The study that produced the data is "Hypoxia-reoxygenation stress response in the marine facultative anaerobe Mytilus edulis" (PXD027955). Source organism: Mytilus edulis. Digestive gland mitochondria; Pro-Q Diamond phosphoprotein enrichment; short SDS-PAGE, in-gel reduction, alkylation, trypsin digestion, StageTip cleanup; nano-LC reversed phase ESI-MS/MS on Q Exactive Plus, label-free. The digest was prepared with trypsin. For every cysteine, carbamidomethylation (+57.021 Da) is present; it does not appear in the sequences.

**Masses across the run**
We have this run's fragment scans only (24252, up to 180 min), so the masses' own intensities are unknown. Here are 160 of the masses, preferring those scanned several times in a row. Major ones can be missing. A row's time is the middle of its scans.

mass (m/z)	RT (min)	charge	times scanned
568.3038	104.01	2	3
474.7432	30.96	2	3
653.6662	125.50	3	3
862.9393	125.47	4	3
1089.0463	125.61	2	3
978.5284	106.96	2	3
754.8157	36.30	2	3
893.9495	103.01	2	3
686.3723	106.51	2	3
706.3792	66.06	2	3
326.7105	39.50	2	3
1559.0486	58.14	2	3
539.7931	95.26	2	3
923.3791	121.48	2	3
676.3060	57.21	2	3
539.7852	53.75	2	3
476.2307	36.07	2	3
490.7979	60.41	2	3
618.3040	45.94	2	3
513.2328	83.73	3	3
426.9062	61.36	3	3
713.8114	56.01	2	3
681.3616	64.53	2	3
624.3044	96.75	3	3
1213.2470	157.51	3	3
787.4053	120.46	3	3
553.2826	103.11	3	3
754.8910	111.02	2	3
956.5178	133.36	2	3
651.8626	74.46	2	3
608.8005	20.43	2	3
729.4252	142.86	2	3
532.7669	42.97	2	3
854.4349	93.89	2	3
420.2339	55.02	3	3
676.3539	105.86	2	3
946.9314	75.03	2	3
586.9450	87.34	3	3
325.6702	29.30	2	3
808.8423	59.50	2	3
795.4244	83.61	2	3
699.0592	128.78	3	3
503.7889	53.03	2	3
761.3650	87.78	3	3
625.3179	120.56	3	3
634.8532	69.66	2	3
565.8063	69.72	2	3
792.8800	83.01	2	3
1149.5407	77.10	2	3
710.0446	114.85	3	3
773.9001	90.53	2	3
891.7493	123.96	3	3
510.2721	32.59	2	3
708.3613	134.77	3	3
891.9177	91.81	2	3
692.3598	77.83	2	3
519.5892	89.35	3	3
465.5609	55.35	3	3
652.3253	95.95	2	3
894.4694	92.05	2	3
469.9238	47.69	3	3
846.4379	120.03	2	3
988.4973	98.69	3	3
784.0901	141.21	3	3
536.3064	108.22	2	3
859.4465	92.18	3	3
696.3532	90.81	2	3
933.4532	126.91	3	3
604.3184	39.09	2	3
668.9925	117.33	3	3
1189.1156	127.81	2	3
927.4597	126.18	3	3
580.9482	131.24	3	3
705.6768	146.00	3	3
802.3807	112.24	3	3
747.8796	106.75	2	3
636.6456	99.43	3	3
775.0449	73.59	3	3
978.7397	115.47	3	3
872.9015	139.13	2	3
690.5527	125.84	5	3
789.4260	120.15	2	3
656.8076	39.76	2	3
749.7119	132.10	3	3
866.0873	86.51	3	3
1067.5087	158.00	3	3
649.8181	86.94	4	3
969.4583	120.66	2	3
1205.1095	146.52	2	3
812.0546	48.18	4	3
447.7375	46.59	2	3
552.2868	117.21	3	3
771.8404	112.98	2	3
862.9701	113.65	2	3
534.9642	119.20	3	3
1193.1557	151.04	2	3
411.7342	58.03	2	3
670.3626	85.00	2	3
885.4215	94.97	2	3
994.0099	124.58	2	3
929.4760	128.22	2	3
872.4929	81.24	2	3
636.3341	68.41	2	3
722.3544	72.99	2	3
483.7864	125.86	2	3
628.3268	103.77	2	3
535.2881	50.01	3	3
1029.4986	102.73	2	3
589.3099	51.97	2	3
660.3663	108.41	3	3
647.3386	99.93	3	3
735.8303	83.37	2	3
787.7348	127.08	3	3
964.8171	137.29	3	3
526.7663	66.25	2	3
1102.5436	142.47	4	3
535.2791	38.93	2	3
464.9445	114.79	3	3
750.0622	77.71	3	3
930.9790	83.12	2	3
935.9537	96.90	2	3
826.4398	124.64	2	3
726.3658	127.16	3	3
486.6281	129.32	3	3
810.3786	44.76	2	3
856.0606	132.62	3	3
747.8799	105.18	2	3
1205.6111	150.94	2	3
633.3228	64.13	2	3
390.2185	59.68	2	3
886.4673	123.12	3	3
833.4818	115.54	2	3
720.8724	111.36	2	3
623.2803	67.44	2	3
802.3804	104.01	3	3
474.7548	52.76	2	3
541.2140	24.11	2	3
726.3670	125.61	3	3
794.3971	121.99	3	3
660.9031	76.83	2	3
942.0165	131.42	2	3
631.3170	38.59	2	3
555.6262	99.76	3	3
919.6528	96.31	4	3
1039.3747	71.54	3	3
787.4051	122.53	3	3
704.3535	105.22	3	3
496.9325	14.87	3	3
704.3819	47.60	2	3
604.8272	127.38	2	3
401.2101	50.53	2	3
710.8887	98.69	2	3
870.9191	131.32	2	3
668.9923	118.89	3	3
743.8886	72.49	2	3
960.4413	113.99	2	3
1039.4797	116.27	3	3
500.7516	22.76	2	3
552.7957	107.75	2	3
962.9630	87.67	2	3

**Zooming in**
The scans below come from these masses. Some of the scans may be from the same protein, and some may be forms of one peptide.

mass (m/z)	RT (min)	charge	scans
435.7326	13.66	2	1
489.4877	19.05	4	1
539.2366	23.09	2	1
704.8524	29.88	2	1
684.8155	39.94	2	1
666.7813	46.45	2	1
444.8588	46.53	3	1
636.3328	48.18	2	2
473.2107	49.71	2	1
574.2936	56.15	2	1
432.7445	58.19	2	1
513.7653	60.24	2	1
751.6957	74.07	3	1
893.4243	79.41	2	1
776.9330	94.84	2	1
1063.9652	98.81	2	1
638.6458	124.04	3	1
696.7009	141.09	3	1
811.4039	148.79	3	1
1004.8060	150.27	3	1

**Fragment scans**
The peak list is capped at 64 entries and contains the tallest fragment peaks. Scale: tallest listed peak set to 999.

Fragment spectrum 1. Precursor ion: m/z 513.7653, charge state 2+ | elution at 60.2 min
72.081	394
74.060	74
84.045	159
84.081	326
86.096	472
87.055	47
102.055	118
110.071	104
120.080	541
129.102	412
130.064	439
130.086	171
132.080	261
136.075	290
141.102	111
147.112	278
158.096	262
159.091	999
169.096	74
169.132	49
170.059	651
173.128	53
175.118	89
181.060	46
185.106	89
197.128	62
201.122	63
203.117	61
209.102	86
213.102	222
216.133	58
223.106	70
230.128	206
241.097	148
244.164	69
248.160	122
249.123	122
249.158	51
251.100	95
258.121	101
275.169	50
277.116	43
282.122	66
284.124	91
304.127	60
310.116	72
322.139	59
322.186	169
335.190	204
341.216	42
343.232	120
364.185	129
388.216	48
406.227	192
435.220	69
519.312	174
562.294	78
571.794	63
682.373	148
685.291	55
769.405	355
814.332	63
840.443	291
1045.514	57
Peak identities: 159.091 -> Imm-W, 86.096 -> Imm-L/I, 129.102 -> y1-H2O, 769.405 -> y7, 84.081 -> Imm-K-NH3, 840.443 -> y8, 136.075 -> Imm-Y, 147.112 -> y1, 230.128 -> a2, 335.190 -> y3, 406.227 -> y4, 519.312 -> y5, 130.086 -> y1-NH3, 682.373 -> y6, 364.185 -> internal SYL, 248.160 -> y2, 258.121 -> b2, 74.060 -> Imm-T, 435.220 -> internal ASYL, 304.127 -> internal ASY-H2O, 322.139 -> internal ASY, 388.216 -> y4-H2O
Putative peptide: WASYLASTK
Confidence: 99%
Another precursor seems to contribute: AHLM(ox)SEEVPADWDSKPVK, charge 4, m/z 514.50; its peaks: 209.102 -> b2, 322.186 -> b3, 343.232 -> y3, 685.291 -> b6, 814.332 -> b7

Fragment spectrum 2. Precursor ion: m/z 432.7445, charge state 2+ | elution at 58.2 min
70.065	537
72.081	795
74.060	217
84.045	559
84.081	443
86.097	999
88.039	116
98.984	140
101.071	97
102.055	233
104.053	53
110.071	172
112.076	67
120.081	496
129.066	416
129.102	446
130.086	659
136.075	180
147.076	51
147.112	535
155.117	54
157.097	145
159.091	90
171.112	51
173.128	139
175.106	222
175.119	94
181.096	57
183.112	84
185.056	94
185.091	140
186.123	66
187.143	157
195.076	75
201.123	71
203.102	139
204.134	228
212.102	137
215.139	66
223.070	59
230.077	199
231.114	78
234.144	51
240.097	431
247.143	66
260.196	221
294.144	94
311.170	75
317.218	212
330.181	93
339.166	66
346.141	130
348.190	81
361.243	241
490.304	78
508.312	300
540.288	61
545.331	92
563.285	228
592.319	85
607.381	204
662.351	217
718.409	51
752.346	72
Peak identities: 86.097 -> Imm-L/I, 72.081 -> Imm-V, 130.086 -> y1-NH3, 84.045 -> Imm-E-H2O, 147.112 -> y1, 120.081 -> Imm-F, 129.102 -> y1-H2O, 84.081 -> Imm-K-NH3, 240.097 -> b2-H2O, 508.312 -> y4, 361.243 -> y3, 102.055 -> a1, 260.196 -> y2, 74.060 -> Imm-T, 607.381 -> y5, 187.143 -> internal TI-CO, 101.071 -> Imm-Q, 330.181 -> internal VFT-H2O, 348.190 -> internal VFT, 490.304 -> y4-H2O, 247.143 -> internal VF, 215.139 -> internal TI, 339.166 -> b3-H2O, 718.409 -> y6-NH3
Putative peptide: EQVFTIK
Confidence: 90%

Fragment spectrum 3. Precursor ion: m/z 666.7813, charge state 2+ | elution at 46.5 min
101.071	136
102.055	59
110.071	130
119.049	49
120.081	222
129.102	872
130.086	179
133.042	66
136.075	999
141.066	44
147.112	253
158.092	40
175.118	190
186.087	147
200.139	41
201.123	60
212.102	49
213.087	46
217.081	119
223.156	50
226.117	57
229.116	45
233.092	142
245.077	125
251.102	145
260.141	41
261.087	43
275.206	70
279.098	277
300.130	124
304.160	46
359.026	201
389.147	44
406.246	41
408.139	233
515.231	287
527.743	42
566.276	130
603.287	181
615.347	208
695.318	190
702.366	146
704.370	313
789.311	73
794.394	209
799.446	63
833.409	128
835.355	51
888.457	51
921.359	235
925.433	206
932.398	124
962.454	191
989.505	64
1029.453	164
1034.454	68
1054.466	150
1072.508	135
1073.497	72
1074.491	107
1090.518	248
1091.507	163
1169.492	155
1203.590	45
Peak identities: 136.075 -> Imm-Y, 129.102 -> y1-H2O, 279.098 -> b2, 147.112 -> y1, 408.139 -> b3, 794.394 -> y6, 925.433 -> y7, 695.318 -> y5, 130.086 -> y1-NH3, 1169.492 -> y9, 1054.466 -> y8, 251.102 -> a2, 566.276 -> y4, 275.206 -> y2, 133.042 -> Imm-C(cam), 102.055 -> Imm-E, 389.147 -> internal VEC, 261.087 -> b2-H2O, 527.743 -> y8++, 406.246 -> y3
Putative peptide: YDEMVECMKK
Confidence: 90%
Another precursor seems to contribute: KIQEEPVEGFR, charge 2, m/z 666.35; its peaks: 175.118 -> y1, 704.370 -> y6, 833.409 -> y7, 962.454 -> y8, 1090.518 -> y9, 1203.590 -> y10

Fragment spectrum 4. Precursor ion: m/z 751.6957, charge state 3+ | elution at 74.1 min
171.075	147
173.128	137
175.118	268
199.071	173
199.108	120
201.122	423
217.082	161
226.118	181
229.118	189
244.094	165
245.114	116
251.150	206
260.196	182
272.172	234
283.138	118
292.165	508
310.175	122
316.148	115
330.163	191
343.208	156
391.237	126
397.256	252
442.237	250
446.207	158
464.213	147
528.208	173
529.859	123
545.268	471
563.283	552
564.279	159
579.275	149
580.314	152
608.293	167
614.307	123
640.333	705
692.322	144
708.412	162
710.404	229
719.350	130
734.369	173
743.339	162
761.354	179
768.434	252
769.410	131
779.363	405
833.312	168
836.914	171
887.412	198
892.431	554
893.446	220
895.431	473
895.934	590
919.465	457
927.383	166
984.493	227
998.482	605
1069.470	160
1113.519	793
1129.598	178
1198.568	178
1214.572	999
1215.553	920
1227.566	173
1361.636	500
Peak identities: 1214.572 -> y10, 1113.519 -> y9, 640.333 -> y5, 998.482 -> y8, 895.934 -> y15++ 13C, 892.431 -> b8, 563.283 -> b5, 292.165 -> internal YK, 1361.636 -> y11, 895.431 -> y15++, 545.268 -> b5-H2O, 201.122 -> internal SL, 779.363 -> b7, 397.256 -> y3, 768.434 -> y6, 442.237 -> y7++, 251.150 -> internal HL, 330.163 -> internal ESL, 229.118 -> internal VE, 260.196 -> y2, 761.354 -> b7-H2O, 199.071 -> internal ES-H2O, 244.094 -> internal NE, 217.082 -> internal ES, 446.207 -> b4-H2O, 464.213 -> b4, 692.322 -> b6, 173.128 -> internal SL-CO, 391.237 -> internal YKV, 316.148 -> internal VES
Putative peptide: GDYKVESLFTDDDKNEHLK
Confidence: 99%

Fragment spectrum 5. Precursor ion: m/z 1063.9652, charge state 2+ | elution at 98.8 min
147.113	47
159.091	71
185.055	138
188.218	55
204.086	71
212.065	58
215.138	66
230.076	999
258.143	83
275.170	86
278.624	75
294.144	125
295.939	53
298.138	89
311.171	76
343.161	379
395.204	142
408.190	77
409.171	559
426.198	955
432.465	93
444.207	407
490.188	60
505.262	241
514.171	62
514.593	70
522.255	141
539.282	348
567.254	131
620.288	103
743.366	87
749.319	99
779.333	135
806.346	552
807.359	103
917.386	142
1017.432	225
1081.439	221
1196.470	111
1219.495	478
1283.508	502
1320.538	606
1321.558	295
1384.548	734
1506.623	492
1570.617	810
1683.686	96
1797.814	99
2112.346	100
Peak identities: 230.076 -> b2, 426.198 -> b4-H2O, 1570.617 -> y13, 1384.548 -> y12, 806.346 -> y7, 1283.508 -> y11, 1506.623 -> y13-CH4SO, 1219.495 -> y11-CH4SO, 444.207 -> b4, 343.161 -> b3, 539.282 -> b5-H2O, 1321.558 -> b11, 505.262 -> y4, 1081.439 -> y9, 917.386 -> y8-NH3, 1196.470 -> y10, 620.288 -> y5, 749.319 -> y6, 1683.686 -> y14, 743.366 -> b6, 275.170 -> y2, 258.143 -> y2-NH3, 159.091 -> Imm-W, 215.138 -> internal LT, 490.188 -> internal WTSD, 212.065 -> b2-H2O, 147.113 -> y1
Putative peptide: DNLTLWTSDM(ox)QGEDTEQK
Confidence: 99%

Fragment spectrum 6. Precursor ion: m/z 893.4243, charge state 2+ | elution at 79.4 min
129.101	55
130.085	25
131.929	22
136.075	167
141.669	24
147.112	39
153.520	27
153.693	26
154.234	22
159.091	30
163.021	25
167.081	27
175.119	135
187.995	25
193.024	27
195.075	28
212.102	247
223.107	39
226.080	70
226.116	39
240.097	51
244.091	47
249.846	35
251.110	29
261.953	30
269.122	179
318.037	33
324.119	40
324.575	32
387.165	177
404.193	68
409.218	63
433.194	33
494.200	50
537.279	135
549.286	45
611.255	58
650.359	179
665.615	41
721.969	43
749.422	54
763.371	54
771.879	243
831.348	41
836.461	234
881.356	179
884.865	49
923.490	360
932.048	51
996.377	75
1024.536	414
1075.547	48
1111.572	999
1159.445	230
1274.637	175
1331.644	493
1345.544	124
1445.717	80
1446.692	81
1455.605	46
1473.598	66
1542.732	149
Peak identities: 1111.572 -> y10, 1331.644 -> y12, 1024.536 -> y9, 923.490 -> y8, 212.102 -> internal NP, 771.879 -> y14++, 836.461 -> y7, 650.359 -> y5, 269.122 -> internal PNG, 1274.637 -> y11, 136.075 -> Imm-Y, 1542.732 -> y14, 175.119 -> y1, 537.279 -> y4, 1445.717 -> y13, 226.080 -> b2-H2O, 409.218 -> y3, 749.422 -> y6, 763.371 -> y14-NH3++, 494.200 -> b5-H2O, 244.091 -> b2, 324.119 -> b3-NH3
Putative peptide: ENPNGYSTSSVLQYAR
Confidence: 99%

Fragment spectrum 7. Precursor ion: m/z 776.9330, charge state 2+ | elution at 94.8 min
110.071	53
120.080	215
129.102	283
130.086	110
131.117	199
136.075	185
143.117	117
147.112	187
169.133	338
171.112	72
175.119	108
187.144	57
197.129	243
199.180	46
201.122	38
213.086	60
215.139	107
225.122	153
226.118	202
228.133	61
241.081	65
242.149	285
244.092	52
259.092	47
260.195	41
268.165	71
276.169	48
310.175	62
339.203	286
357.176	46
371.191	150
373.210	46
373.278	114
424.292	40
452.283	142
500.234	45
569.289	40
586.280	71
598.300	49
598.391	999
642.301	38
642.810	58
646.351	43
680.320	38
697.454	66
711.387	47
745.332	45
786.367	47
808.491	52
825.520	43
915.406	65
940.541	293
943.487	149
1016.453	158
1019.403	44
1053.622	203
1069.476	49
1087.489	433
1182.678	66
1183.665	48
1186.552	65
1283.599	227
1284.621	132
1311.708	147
Peak identities: 598.391 -> y5, 940.541 -> y8, 339.203 -> internal PQL, 242.149 -> b2, 129.102 -> y1-H2O, 1053.622 -> y9, 147.112 -> y1, 225.122 -> b2-NH3, 371.191 -> b3, 1311.708 -> y11, 452.283 -> internal PQLI, 373.278 -> y3, 130.086 -> y1-NH3, 1182.678 -> y10, 697.454 -> y6, 808.491 -> y7-NH3, 711.387 -> y12-H2O++, 357.176 -> internal IDQ, 500.234 -> b4, 825.520 -> y7, 260.195 -> y2
Putative peptide: LQEEIDQVPQLIK
Confidence: 99%

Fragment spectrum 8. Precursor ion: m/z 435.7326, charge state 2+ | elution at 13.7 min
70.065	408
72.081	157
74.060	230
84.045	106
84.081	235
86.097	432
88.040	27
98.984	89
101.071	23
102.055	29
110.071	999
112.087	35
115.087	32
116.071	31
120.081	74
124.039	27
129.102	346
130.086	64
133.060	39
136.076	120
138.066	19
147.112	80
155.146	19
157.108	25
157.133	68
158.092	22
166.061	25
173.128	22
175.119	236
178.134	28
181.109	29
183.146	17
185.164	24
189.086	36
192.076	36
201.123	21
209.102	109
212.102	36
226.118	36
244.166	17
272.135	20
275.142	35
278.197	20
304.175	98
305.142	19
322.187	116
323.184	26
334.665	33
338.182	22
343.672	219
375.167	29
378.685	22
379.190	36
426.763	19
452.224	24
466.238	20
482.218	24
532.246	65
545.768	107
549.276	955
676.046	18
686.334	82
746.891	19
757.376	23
Peak identities: 110.071 -> Imm-H, 549.276 -> y4, 86.097 -> Imm-L/I, 70.065 -> Imm-P, 175.119 -> y1, 343.672 -> y5++, 136.076 -> Imm-Y, 322.187 -> b3, 209.102 -> internal AH, 304.175 -> b3-H2O, 686.334 -> y5, 157.133 -> a2, 532.246 -> y4-NH3, 379.190 -> y6++, 212.102 -> internal PN, 275.142 -> y4++, 112.087 -> Imm-R-NH3, 375.167 -> internal PNY, 181.109 -> internal AH-CO, 157.108 -> y1-H2O, 452.224 -> y3, 757.376 -> y6, 158.092 -> y1-NH3, 338.182 -> y2
Putative peptide: LAHPNYR
Confidence: 99%

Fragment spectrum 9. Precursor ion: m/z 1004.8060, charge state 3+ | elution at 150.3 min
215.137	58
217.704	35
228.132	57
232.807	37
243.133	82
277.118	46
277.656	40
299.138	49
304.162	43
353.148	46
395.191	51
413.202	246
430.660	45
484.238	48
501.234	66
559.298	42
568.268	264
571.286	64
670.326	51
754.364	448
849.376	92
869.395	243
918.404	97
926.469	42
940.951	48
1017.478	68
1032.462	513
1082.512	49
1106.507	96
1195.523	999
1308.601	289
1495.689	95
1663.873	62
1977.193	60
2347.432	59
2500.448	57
Peak identities: 1195.523 -> y9, 1032.462 -> y8, 754.364 -> y6, 1308.601 -> y10, 568.268 -> y4, 413.202 -> internal PVTD, 869.395 -> y7, 918.404 -> b8-H2O, 1106.507 -> b10, 849.376 -> b7, 243.133 -> b2, 1017.478 -> b9-H2O, 501.234 -> b4-H2O, 215.137 -> a2, 1082.512 -> y18++, 277.118 -> internal FE, 304.162 -> y2
Putative peptide: ELFECGISVAPVTDWLYYDSVYTER
Confidence: 90%

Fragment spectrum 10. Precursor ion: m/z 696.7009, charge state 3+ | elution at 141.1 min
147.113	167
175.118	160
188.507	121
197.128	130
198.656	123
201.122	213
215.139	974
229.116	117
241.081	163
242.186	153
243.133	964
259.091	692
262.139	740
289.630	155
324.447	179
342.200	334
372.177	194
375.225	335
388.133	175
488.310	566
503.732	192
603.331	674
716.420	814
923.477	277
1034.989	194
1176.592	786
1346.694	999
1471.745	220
Peak identities: 1346.694 -> y12, 215.139 -> a2, 243.133 -> b2, 716.420 -> y6, 1176.592 -> y10, 262.139 -> y2, 259.091 -> internal EE, 603.331 -> y5, 488.310 -> y4, 375.225 -> y3, 342.200 -> internal LDI, 923.477 -> y16++, 201.122 -> internal LD-CO, 372.177 -> b3, 388.133 -> internal EEE, 147.113 -> y1, 241.081 -> internal EE-H2O, 242.186 -> internal LK, 229.116 -> internal LD
Putative peptide: IEEELKGICNSVLDILDK
Confidence: 99%

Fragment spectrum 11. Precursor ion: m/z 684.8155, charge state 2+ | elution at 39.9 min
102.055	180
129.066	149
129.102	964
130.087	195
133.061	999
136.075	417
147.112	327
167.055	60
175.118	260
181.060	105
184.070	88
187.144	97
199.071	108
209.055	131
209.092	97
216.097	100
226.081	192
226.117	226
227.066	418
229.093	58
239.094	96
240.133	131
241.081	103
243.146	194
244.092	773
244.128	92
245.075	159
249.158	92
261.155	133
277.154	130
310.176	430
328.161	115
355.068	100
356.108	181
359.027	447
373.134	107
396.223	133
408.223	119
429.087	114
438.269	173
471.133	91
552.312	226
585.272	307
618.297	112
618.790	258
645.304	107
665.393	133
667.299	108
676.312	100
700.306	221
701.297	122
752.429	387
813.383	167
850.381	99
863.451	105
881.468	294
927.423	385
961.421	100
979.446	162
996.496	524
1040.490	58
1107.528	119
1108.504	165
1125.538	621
Peak identities: 129.102 -> y1-H2O, 244.092 -> b2, 1125.538 -> y9, 996.496 -> y8, 310.176 -> y2, 227.066 -> b2-NH3, 136.075 -> Imm-Y, 752.429 -> y6, 147.112 -> y1, 881.468 -> y7, 618.790 -> y10-NH3++, 552.312 -> y4, 130.087 -> y1-NH3, 243.146 -> internal NK, 226.081 -> b2-H2O, 356.108 -> b3-NH3, 102.055 -> Imm-E, 438.269 -> y3, 1108.504 -> y9-NH3, 245.075 -> internal ED, 665.393 -> y5, 1107.528 -> y9-H2O, 618.297 -> y10-H2O++, 373.134 -> b3, 863.451 -> y7-H2O, 216.097 -> a2, 471.133 -> b4-NH3
Putative peptide: DQEDESLNKYK
Confidence: 99%

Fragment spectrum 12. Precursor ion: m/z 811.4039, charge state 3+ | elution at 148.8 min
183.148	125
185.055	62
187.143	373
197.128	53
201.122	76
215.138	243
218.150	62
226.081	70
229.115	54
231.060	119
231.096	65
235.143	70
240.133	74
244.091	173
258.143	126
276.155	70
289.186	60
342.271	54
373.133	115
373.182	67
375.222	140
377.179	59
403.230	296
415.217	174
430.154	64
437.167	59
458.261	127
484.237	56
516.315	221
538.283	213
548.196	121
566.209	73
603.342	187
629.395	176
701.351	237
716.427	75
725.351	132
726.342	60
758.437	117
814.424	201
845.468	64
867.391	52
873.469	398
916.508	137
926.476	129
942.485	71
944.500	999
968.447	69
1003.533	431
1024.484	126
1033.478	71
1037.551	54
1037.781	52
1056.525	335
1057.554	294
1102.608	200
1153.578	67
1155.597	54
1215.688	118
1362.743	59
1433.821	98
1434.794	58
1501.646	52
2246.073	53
Peak identities: 1056.525 -> y8, 701.351 -> y5, 538.283 -> y4, 814.424 -> y6, 244.091 -> b2, 375.222 -> y3, 258.143 -> y2-H2O, 373.133 -> b3, 942.485 -> y7, 276.155 -> y2, 226.081 -> b2-H2O, 968.447 -> b9-NH3, 430.154 -> b4, 377.179 -> internal YVN, 1155.597 -> y9
Putative peptide: NEEGVELLTEYVNQLYYVEK
Confidence: 99%

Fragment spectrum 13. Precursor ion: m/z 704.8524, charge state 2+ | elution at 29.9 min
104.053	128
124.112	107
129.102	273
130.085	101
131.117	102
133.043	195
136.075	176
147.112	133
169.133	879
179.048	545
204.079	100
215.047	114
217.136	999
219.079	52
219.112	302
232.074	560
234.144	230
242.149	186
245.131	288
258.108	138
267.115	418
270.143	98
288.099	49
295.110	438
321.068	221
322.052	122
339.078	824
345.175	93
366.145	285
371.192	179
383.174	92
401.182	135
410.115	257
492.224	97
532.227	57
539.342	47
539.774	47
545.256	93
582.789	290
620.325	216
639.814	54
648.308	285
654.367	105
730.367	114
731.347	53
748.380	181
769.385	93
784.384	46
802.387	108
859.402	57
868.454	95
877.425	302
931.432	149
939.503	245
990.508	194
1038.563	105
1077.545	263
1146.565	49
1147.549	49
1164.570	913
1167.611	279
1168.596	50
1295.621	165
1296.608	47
Peak identities: 217.136 -> a2, 1164.570 -> y10, 877.425 -> y7, 582.789 -> y10++, 245.131 -> b2, 648.308 -> y11++, 129.102 -> y1-H2O, 1077.545 -> y9, 234.144 -> y2, 620.325 -> y5, 990.508 -> y8, 748.380 -> y6, 1295.621 -> y11, 401.182 -> b4-H2O, 147.112 -> y1, 104.053 -> Imm-M, 730.367 -> y6-H2O, 130.085 -> y1-NH3, 492.224 -> y4, 345.175 -> y3-H2O, 859.402 -> y7-H2O, 731.347 -> y6-NH3, 1147.549 -> y10-NH3, 1146.565 -> y10-H2O
Putative peptide: IMSSLEQKEESK
Confidence: 99%
Another precursor seems to contribute: IQEVAVDDVHRK, charge 2, m/z 704.88; its peaks: 242.149 -> b2, 371.192 -> b3, 539.342 -> y4, 654.367 -> y5, 939.503 -> y8, 1038.563 -> y9, 1167.611 -> y10

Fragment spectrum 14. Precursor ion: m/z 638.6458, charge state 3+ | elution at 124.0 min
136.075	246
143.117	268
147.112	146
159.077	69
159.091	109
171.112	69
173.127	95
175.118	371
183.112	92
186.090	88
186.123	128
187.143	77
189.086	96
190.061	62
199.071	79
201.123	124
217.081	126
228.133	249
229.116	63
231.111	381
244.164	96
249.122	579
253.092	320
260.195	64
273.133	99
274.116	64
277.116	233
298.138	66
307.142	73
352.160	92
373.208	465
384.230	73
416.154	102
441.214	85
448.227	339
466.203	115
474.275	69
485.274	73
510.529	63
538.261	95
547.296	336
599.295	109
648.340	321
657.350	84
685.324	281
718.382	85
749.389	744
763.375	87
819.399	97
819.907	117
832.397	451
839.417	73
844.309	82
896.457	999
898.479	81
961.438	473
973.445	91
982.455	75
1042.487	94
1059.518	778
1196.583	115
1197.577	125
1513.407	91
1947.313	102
Peak identities: 896.457 -> y7, 1059.518 -> y8, 749.389 -> y6, 249.122 -> a2, 175.118 -> y1, 448.227 -> y3, 547.296 -> y4, 648.340 -> y5, 253.092 -> internal DH, 228.133 -> internal LN, 136.075 -> Imm-Y, 277.116 -> b2, 1197.577 -> y9 13C, 201.123 -> internal TV, 819.907 -> y13++ 13C, 466.203 -> internal NVDH, 1196.583 -> y9, 159.091 -> Imm-W, 416.154 -> internal DHY, 819.399 -> y13++, 173.127 -> internal TV-CO, 1042.487 -> y8-NH3, 352.160 -> internal VDH, 183.112 -> internal TV-H2O, 274.116 -> internal SW
Putative peptide: EFLNVDHYFTTVSWR
Confidence: 99%

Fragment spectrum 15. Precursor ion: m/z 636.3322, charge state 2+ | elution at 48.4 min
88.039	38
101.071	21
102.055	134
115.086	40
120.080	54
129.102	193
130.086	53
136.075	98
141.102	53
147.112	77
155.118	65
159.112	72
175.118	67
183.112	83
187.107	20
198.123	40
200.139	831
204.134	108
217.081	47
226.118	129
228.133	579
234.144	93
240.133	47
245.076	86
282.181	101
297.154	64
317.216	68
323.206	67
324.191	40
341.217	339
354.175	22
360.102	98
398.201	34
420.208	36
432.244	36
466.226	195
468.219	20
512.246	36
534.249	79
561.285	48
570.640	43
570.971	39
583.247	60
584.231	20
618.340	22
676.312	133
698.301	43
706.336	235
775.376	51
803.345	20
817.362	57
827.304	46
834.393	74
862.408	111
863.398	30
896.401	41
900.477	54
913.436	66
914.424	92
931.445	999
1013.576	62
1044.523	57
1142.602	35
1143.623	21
Peak identities: 931.445 -> y9, 200.139 -> a2, 228.133 -> b2, 341.217 -> b3, 706.336 -> y7, 466.226 -> y9++, 129.102 -> y1-H2O, 102.055 -> Imm-E, 226.118 -> internal PQ, 234.144 -> y2, 914.424 -> y9-NH3, 534.249 -> y5, 147.112 -> y1, 834.393 -> y8, 323.206 -> b3-H2O, 913.436 -> y9-H2O, 297.154 -> internal PQA, 817.362 -> y8-NH3, 1044.523 -> y10, 130.086 -> y1-NH3, 217.081 -> internal ES, 198.123 -> internal PQ-CO, 324.191 -> b3-NH3, 420.208 -> y4, 512.246 -> internal PQATN, 398.201 -> internal PQAT, 101.071 -> Imm-Q
Putative peptide: NLIPQATNGESK
Confidence: 99%

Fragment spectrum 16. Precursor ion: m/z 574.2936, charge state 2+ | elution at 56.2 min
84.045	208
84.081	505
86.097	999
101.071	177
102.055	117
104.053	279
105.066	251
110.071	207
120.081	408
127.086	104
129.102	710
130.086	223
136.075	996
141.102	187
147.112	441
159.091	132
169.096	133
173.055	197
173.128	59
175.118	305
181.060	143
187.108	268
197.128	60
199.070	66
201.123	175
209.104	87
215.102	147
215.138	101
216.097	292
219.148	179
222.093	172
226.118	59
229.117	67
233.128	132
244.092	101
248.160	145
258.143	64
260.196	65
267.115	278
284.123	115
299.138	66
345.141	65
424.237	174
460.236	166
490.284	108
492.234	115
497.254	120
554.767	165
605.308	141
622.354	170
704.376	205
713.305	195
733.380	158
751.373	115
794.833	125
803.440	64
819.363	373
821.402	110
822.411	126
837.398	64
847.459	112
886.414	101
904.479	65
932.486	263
Peak identities: 86.097 -> Imm-L/I, 129.102 -> y1-H2O, 84.081 -> Imm-K-NH3, 147.112 -> y1, 216.097 -> b2, 932.486 -> y8, 130.086 -> y1-NH3, 84.045 -> Imm-E-H2O, 704.376 -> y6, 101.071 -> Imm-Q, 605.308 -> y5, 102.055 -> Imm-E, 490.284 -> y4, 199.070 -> b2-NH3, 345.141 -> b3, 258.143 -> y2-H2O, 803.440 -> y7
Putative peptide: SQEVVDLTEK
Confidence: 99%

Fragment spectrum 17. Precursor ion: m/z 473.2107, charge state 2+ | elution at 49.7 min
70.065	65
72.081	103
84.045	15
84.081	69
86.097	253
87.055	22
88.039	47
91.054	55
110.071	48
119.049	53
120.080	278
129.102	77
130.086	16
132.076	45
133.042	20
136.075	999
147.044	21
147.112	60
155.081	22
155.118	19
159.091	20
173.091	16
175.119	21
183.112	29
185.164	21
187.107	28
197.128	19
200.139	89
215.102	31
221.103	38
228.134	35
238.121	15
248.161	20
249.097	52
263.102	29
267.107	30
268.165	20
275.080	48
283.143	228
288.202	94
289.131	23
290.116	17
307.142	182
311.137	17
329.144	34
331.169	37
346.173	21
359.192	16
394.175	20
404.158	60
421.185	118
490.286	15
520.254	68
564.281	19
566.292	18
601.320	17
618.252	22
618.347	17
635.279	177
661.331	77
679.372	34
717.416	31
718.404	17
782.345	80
Peak identities: 136.075 -> Imm-Y, 120.080 -> Imm-F, 283.143 -> a2, 307.142 -> y2, 635.279 -> y5, 421.185 -> y3, 72.081 -> Imm-V, 782.345 -> y6, 129.102 -> y1-H2O, 84.081 -> Imm-K-NH3, 520.254 -> y4, 404.158 -> y3-NH3, 147.112 -> y1, 275.080 -> internal NC, 88.039 -> Imm-D, 329.144 -> internal DVN, 215.102 -> internal DV, 263.102 -> internal FD, 187.107 -> internal DV-CO, 289.131 -> y2-H2O, 87.055 -> Imm-N, 618.252 -> y5-NH3, 133.042 -> Imm-C(cam), 290.116 -> y2-NH3, 311.137 -> b2, 130.086 -> y1-NH3
Putative peptide: YFDVNCK
Confidence: 99%

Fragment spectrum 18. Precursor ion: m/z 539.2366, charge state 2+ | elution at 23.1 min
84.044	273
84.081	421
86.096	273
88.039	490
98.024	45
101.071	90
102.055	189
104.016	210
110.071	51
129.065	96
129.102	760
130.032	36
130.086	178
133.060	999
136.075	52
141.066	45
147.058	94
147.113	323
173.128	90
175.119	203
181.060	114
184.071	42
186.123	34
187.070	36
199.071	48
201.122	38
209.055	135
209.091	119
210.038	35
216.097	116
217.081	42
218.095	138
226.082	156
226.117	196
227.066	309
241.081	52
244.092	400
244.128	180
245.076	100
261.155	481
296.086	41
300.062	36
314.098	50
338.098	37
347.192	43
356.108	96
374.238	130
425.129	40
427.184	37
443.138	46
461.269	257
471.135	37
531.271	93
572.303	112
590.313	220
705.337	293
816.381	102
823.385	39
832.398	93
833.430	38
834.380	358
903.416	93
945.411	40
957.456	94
Compared with scan 11, this peptide measures about 291.16 Da lighter. Recurring here: that scan's b2 and y1. Shifted by that mass: that scan's y4 to 261.155 (y2 here), y5 to 374.238 (y3 here), y6 to 461.269 (y4 here), y7 to 590.313 (y5 here), y8 to 705.337 (y6 here).
Peak identities: 129.102 -> y1-H2O, 88.039 -> a1, 261.155 -> y2, 84.081 -> Imm-K-NH3, 244.092 -> b2, 834.380 -> y7, 147.113 -> y1, 227.066 -> b2-NH3, 705.337 -> y6, 84.044 -> Imm-E-H2O, 86.096 -> Imm-L/I, 461.269 -> y4, 590.313 -> y5, 102.055 -> Imm-E, 244.128 -> y2-NH3, 130.086 -> y1-NH3, 226.082 -> b2-H2O, 374.238 -> y3, 216.097 -> a2, 572.303 -> y5-H2O, 245.076 -> internal ED, 356.108 -> b3-NH3, 101.071 -> Imm-Q, 173.128 -> internal SL-CO, 199.071 -> internal ES-H2O, 217.081 -> internal ES, 945.411 -> y8-NH3, 201.122 -> internal SL, 471.135 -> b4-NH3
Putative peptide: DQEDESLNK
Confidence: 99%

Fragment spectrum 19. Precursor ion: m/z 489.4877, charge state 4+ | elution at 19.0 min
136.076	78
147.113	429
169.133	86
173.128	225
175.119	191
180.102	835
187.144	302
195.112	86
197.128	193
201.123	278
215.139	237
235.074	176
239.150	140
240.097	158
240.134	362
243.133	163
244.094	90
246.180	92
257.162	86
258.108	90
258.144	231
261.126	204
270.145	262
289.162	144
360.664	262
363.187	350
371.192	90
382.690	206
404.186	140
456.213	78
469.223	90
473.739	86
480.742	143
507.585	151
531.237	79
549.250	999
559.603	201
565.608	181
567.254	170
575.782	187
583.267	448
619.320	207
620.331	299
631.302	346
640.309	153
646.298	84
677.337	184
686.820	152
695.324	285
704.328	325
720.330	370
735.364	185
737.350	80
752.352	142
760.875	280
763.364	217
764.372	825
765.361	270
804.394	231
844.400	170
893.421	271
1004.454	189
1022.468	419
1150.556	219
Peak identities: 549.250 -> y5, 764.372 -> y7, 147.113 -> y1, 1022.468 -> y9, 363.187 -> y3, 631.302 -> y11-NH3++, 704.328 -> y12++, 695.324 -> b12-NH3++, 760.875 -> y13++, 201.123 -> internal SL, 893.421 -> y8, 215.139 -> internal LE-CO, 258.144 -> y2-H2O, 804.394 -> y14++, 173.128 -> internal SL-CO, 1150.556 -> y10, 382.690 -> y7++, 261.126 -> b2, 197.128 -> b2-CH4SO, 1004.454 -> y9-H2O, 575.782 -> y10++, 565.608 -> y15+++, 235.074 -> internal M(ox)S, 243.133 -> internal LE, 240.097 -> internal EQ-H2O, 507.585 -> y13+++, 371.192 -> b4-CH4SO, 258.108 -> internal EQ, 257.162 -> internal QK, 531.237 -> y5-H2O
Putative peptide: IM(ox)SSLEQKEESKGESEK
Confidence: 99%

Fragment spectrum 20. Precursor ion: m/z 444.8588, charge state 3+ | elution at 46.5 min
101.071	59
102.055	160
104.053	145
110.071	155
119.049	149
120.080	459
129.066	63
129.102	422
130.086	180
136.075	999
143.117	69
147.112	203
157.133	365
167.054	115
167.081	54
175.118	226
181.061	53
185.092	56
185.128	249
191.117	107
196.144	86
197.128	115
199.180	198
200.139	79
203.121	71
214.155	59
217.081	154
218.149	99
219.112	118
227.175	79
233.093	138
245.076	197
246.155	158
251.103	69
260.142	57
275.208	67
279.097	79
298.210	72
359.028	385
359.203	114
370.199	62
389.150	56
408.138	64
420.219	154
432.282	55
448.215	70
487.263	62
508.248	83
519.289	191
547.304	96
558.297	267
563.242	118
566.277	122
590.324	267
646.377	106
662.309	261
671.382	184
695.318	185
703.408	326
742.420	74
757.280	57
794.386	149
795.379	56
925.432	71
The same neutral mass as scan 3, at another charge and at about the same time. The peaks in common include scan 3's b2, b3, y1, y2, y4, y5, y6 and y7.
Peak identities: 136.075 -> Imm-Y, 129.102 -> y1-H2O, 147.112 -> y1, 695.318 -> y5, 130.086 -> y1-NH3, 102.055 -> Imm-E, 794.386 -> y6, 104.053 -> Imm-M, 566.277 -> y4, 279.097 -> b2, 925.432 -> y7, 251.103 -> a2, 275.208 -> y2, 408.138 -> b3, 389.150 -> internal VEC
Putative peptide: YDEMVECMKK
Confidence: 99%
Another precursor seems to contribute: FAIAQPSR, charge 2, m/z 445.25; its peaks: 175.118 -> y1, 219.112 -> b2, 359.203 -> y3, 487.263 -> y4, 558.297 -> y5, 671.382 -> y6, 742.420 -> y7

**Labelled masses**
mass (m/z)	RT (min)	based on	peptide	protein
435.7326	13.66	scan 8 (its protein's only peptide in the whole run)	LAHPNYR	Butanoate coenzyme A-transferase,4-hydroxybutyrate coenzyme A transferase (A0A8S3TFM6) (rests on one peptide)
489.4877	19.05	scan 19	IM(ox)SSLEQKEESKGESEK	14-3-3 protein epsilon (A0A8S3UF93)
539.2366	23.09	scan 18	DQEDESLNK	ARHGDI (A0A8S3VBZ6)
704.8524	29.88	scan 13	IMSSLEQKEESK	14-3-3 protein epsilon (A0A8S3UF93)
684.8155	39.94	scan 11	DQEDESLNKYK	ARHGDI (A0A8S3VBZ6)
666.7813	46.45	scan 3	YDEMVECMKK	14-3-3 protein epsilon (A0A8S3UF93)
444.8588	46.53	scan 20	YDEMVECMKK	14-3-3 protein epsilon (A0A8S3UF93)
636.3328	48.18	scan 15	NLIPQATNGESK	14-3-3 protein epsilon (A0A8S3UF93)
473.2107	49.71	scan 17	YFDVNCK	MRC (A0A8S3SIN1)
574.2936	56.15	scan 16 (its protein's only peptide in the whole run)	SQEVVDLTEK	Small ribosomal subunit protein mS23 (A0A8S3U4E8) (rests on one peptide)
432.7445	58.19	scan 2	EQVFTIK	ARHGDI (A0A8S3VBZ6)
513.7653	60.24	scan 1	WASYLASTK	Uncharacterized protein (A0A8S3UCR0)
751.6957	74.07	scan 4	GDYKVESLFTDDDKNEHLK	ARHGDI (A0A8S3VBZ6)
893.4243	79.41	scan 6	ENPNGYSTSSVLQYAR	Uncharacterized protein (A0A8S3UCR0)
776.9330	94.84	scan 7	LQEEIDQVPQLIK	Uncharacterized protein (A0A8S3QKQ5)
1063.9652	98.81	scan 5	DNLTLWTSDM(ox)QGEDTEQK	14-3-3 protein epsilon (A0A8S3UF93)
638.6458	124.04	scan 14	EFLNVDHYFTTVSWR	Uncharacterized protein (A0A8S3UCR0)
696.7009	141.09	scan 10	IEEELKGICNSVLDILDK	14-3-3 protein epsilon (A0A8S3UF93)
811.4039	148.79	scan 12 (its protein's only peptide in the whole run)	NEEGVELLTEYVNQLYYVEK	Rhophilin-2,Rhophilin-2-B,Rhophilin-1,Rhophilin-2 -A (A0A8S3V3L9) (rests on one peptide)
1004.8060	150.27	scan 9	ELFECGISVAPVTDWLYYDSVYTER	Uncharacterized protein (A0A8S3UCR0)

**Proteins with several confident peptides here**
- Scans 1, 6, 9 and 14: 4 peptides of Uncharacterized protein (MEDL_56163, A0A8S3UCR0). These scans cover residues 273-287, 557-565, 640-664 and 671-686 of its 782 residues.
- Scans 2, 4, 11 and 18: 4 peptides of ARHGDI (MEDL_63988, A0A8S3VBZ6). These scans cover residues 38-48, 130-136 and 205-223 of its 235 residues.
- Scans 3, 5, 10, 13, 15, 19 and 20: 6 peptides of 14-3-3 protein epsilon (MEDL_53474, A0A8S3UF93). These scans cover residues 20-29, 62-78, 89-118 and 226-243 of its 256 residues.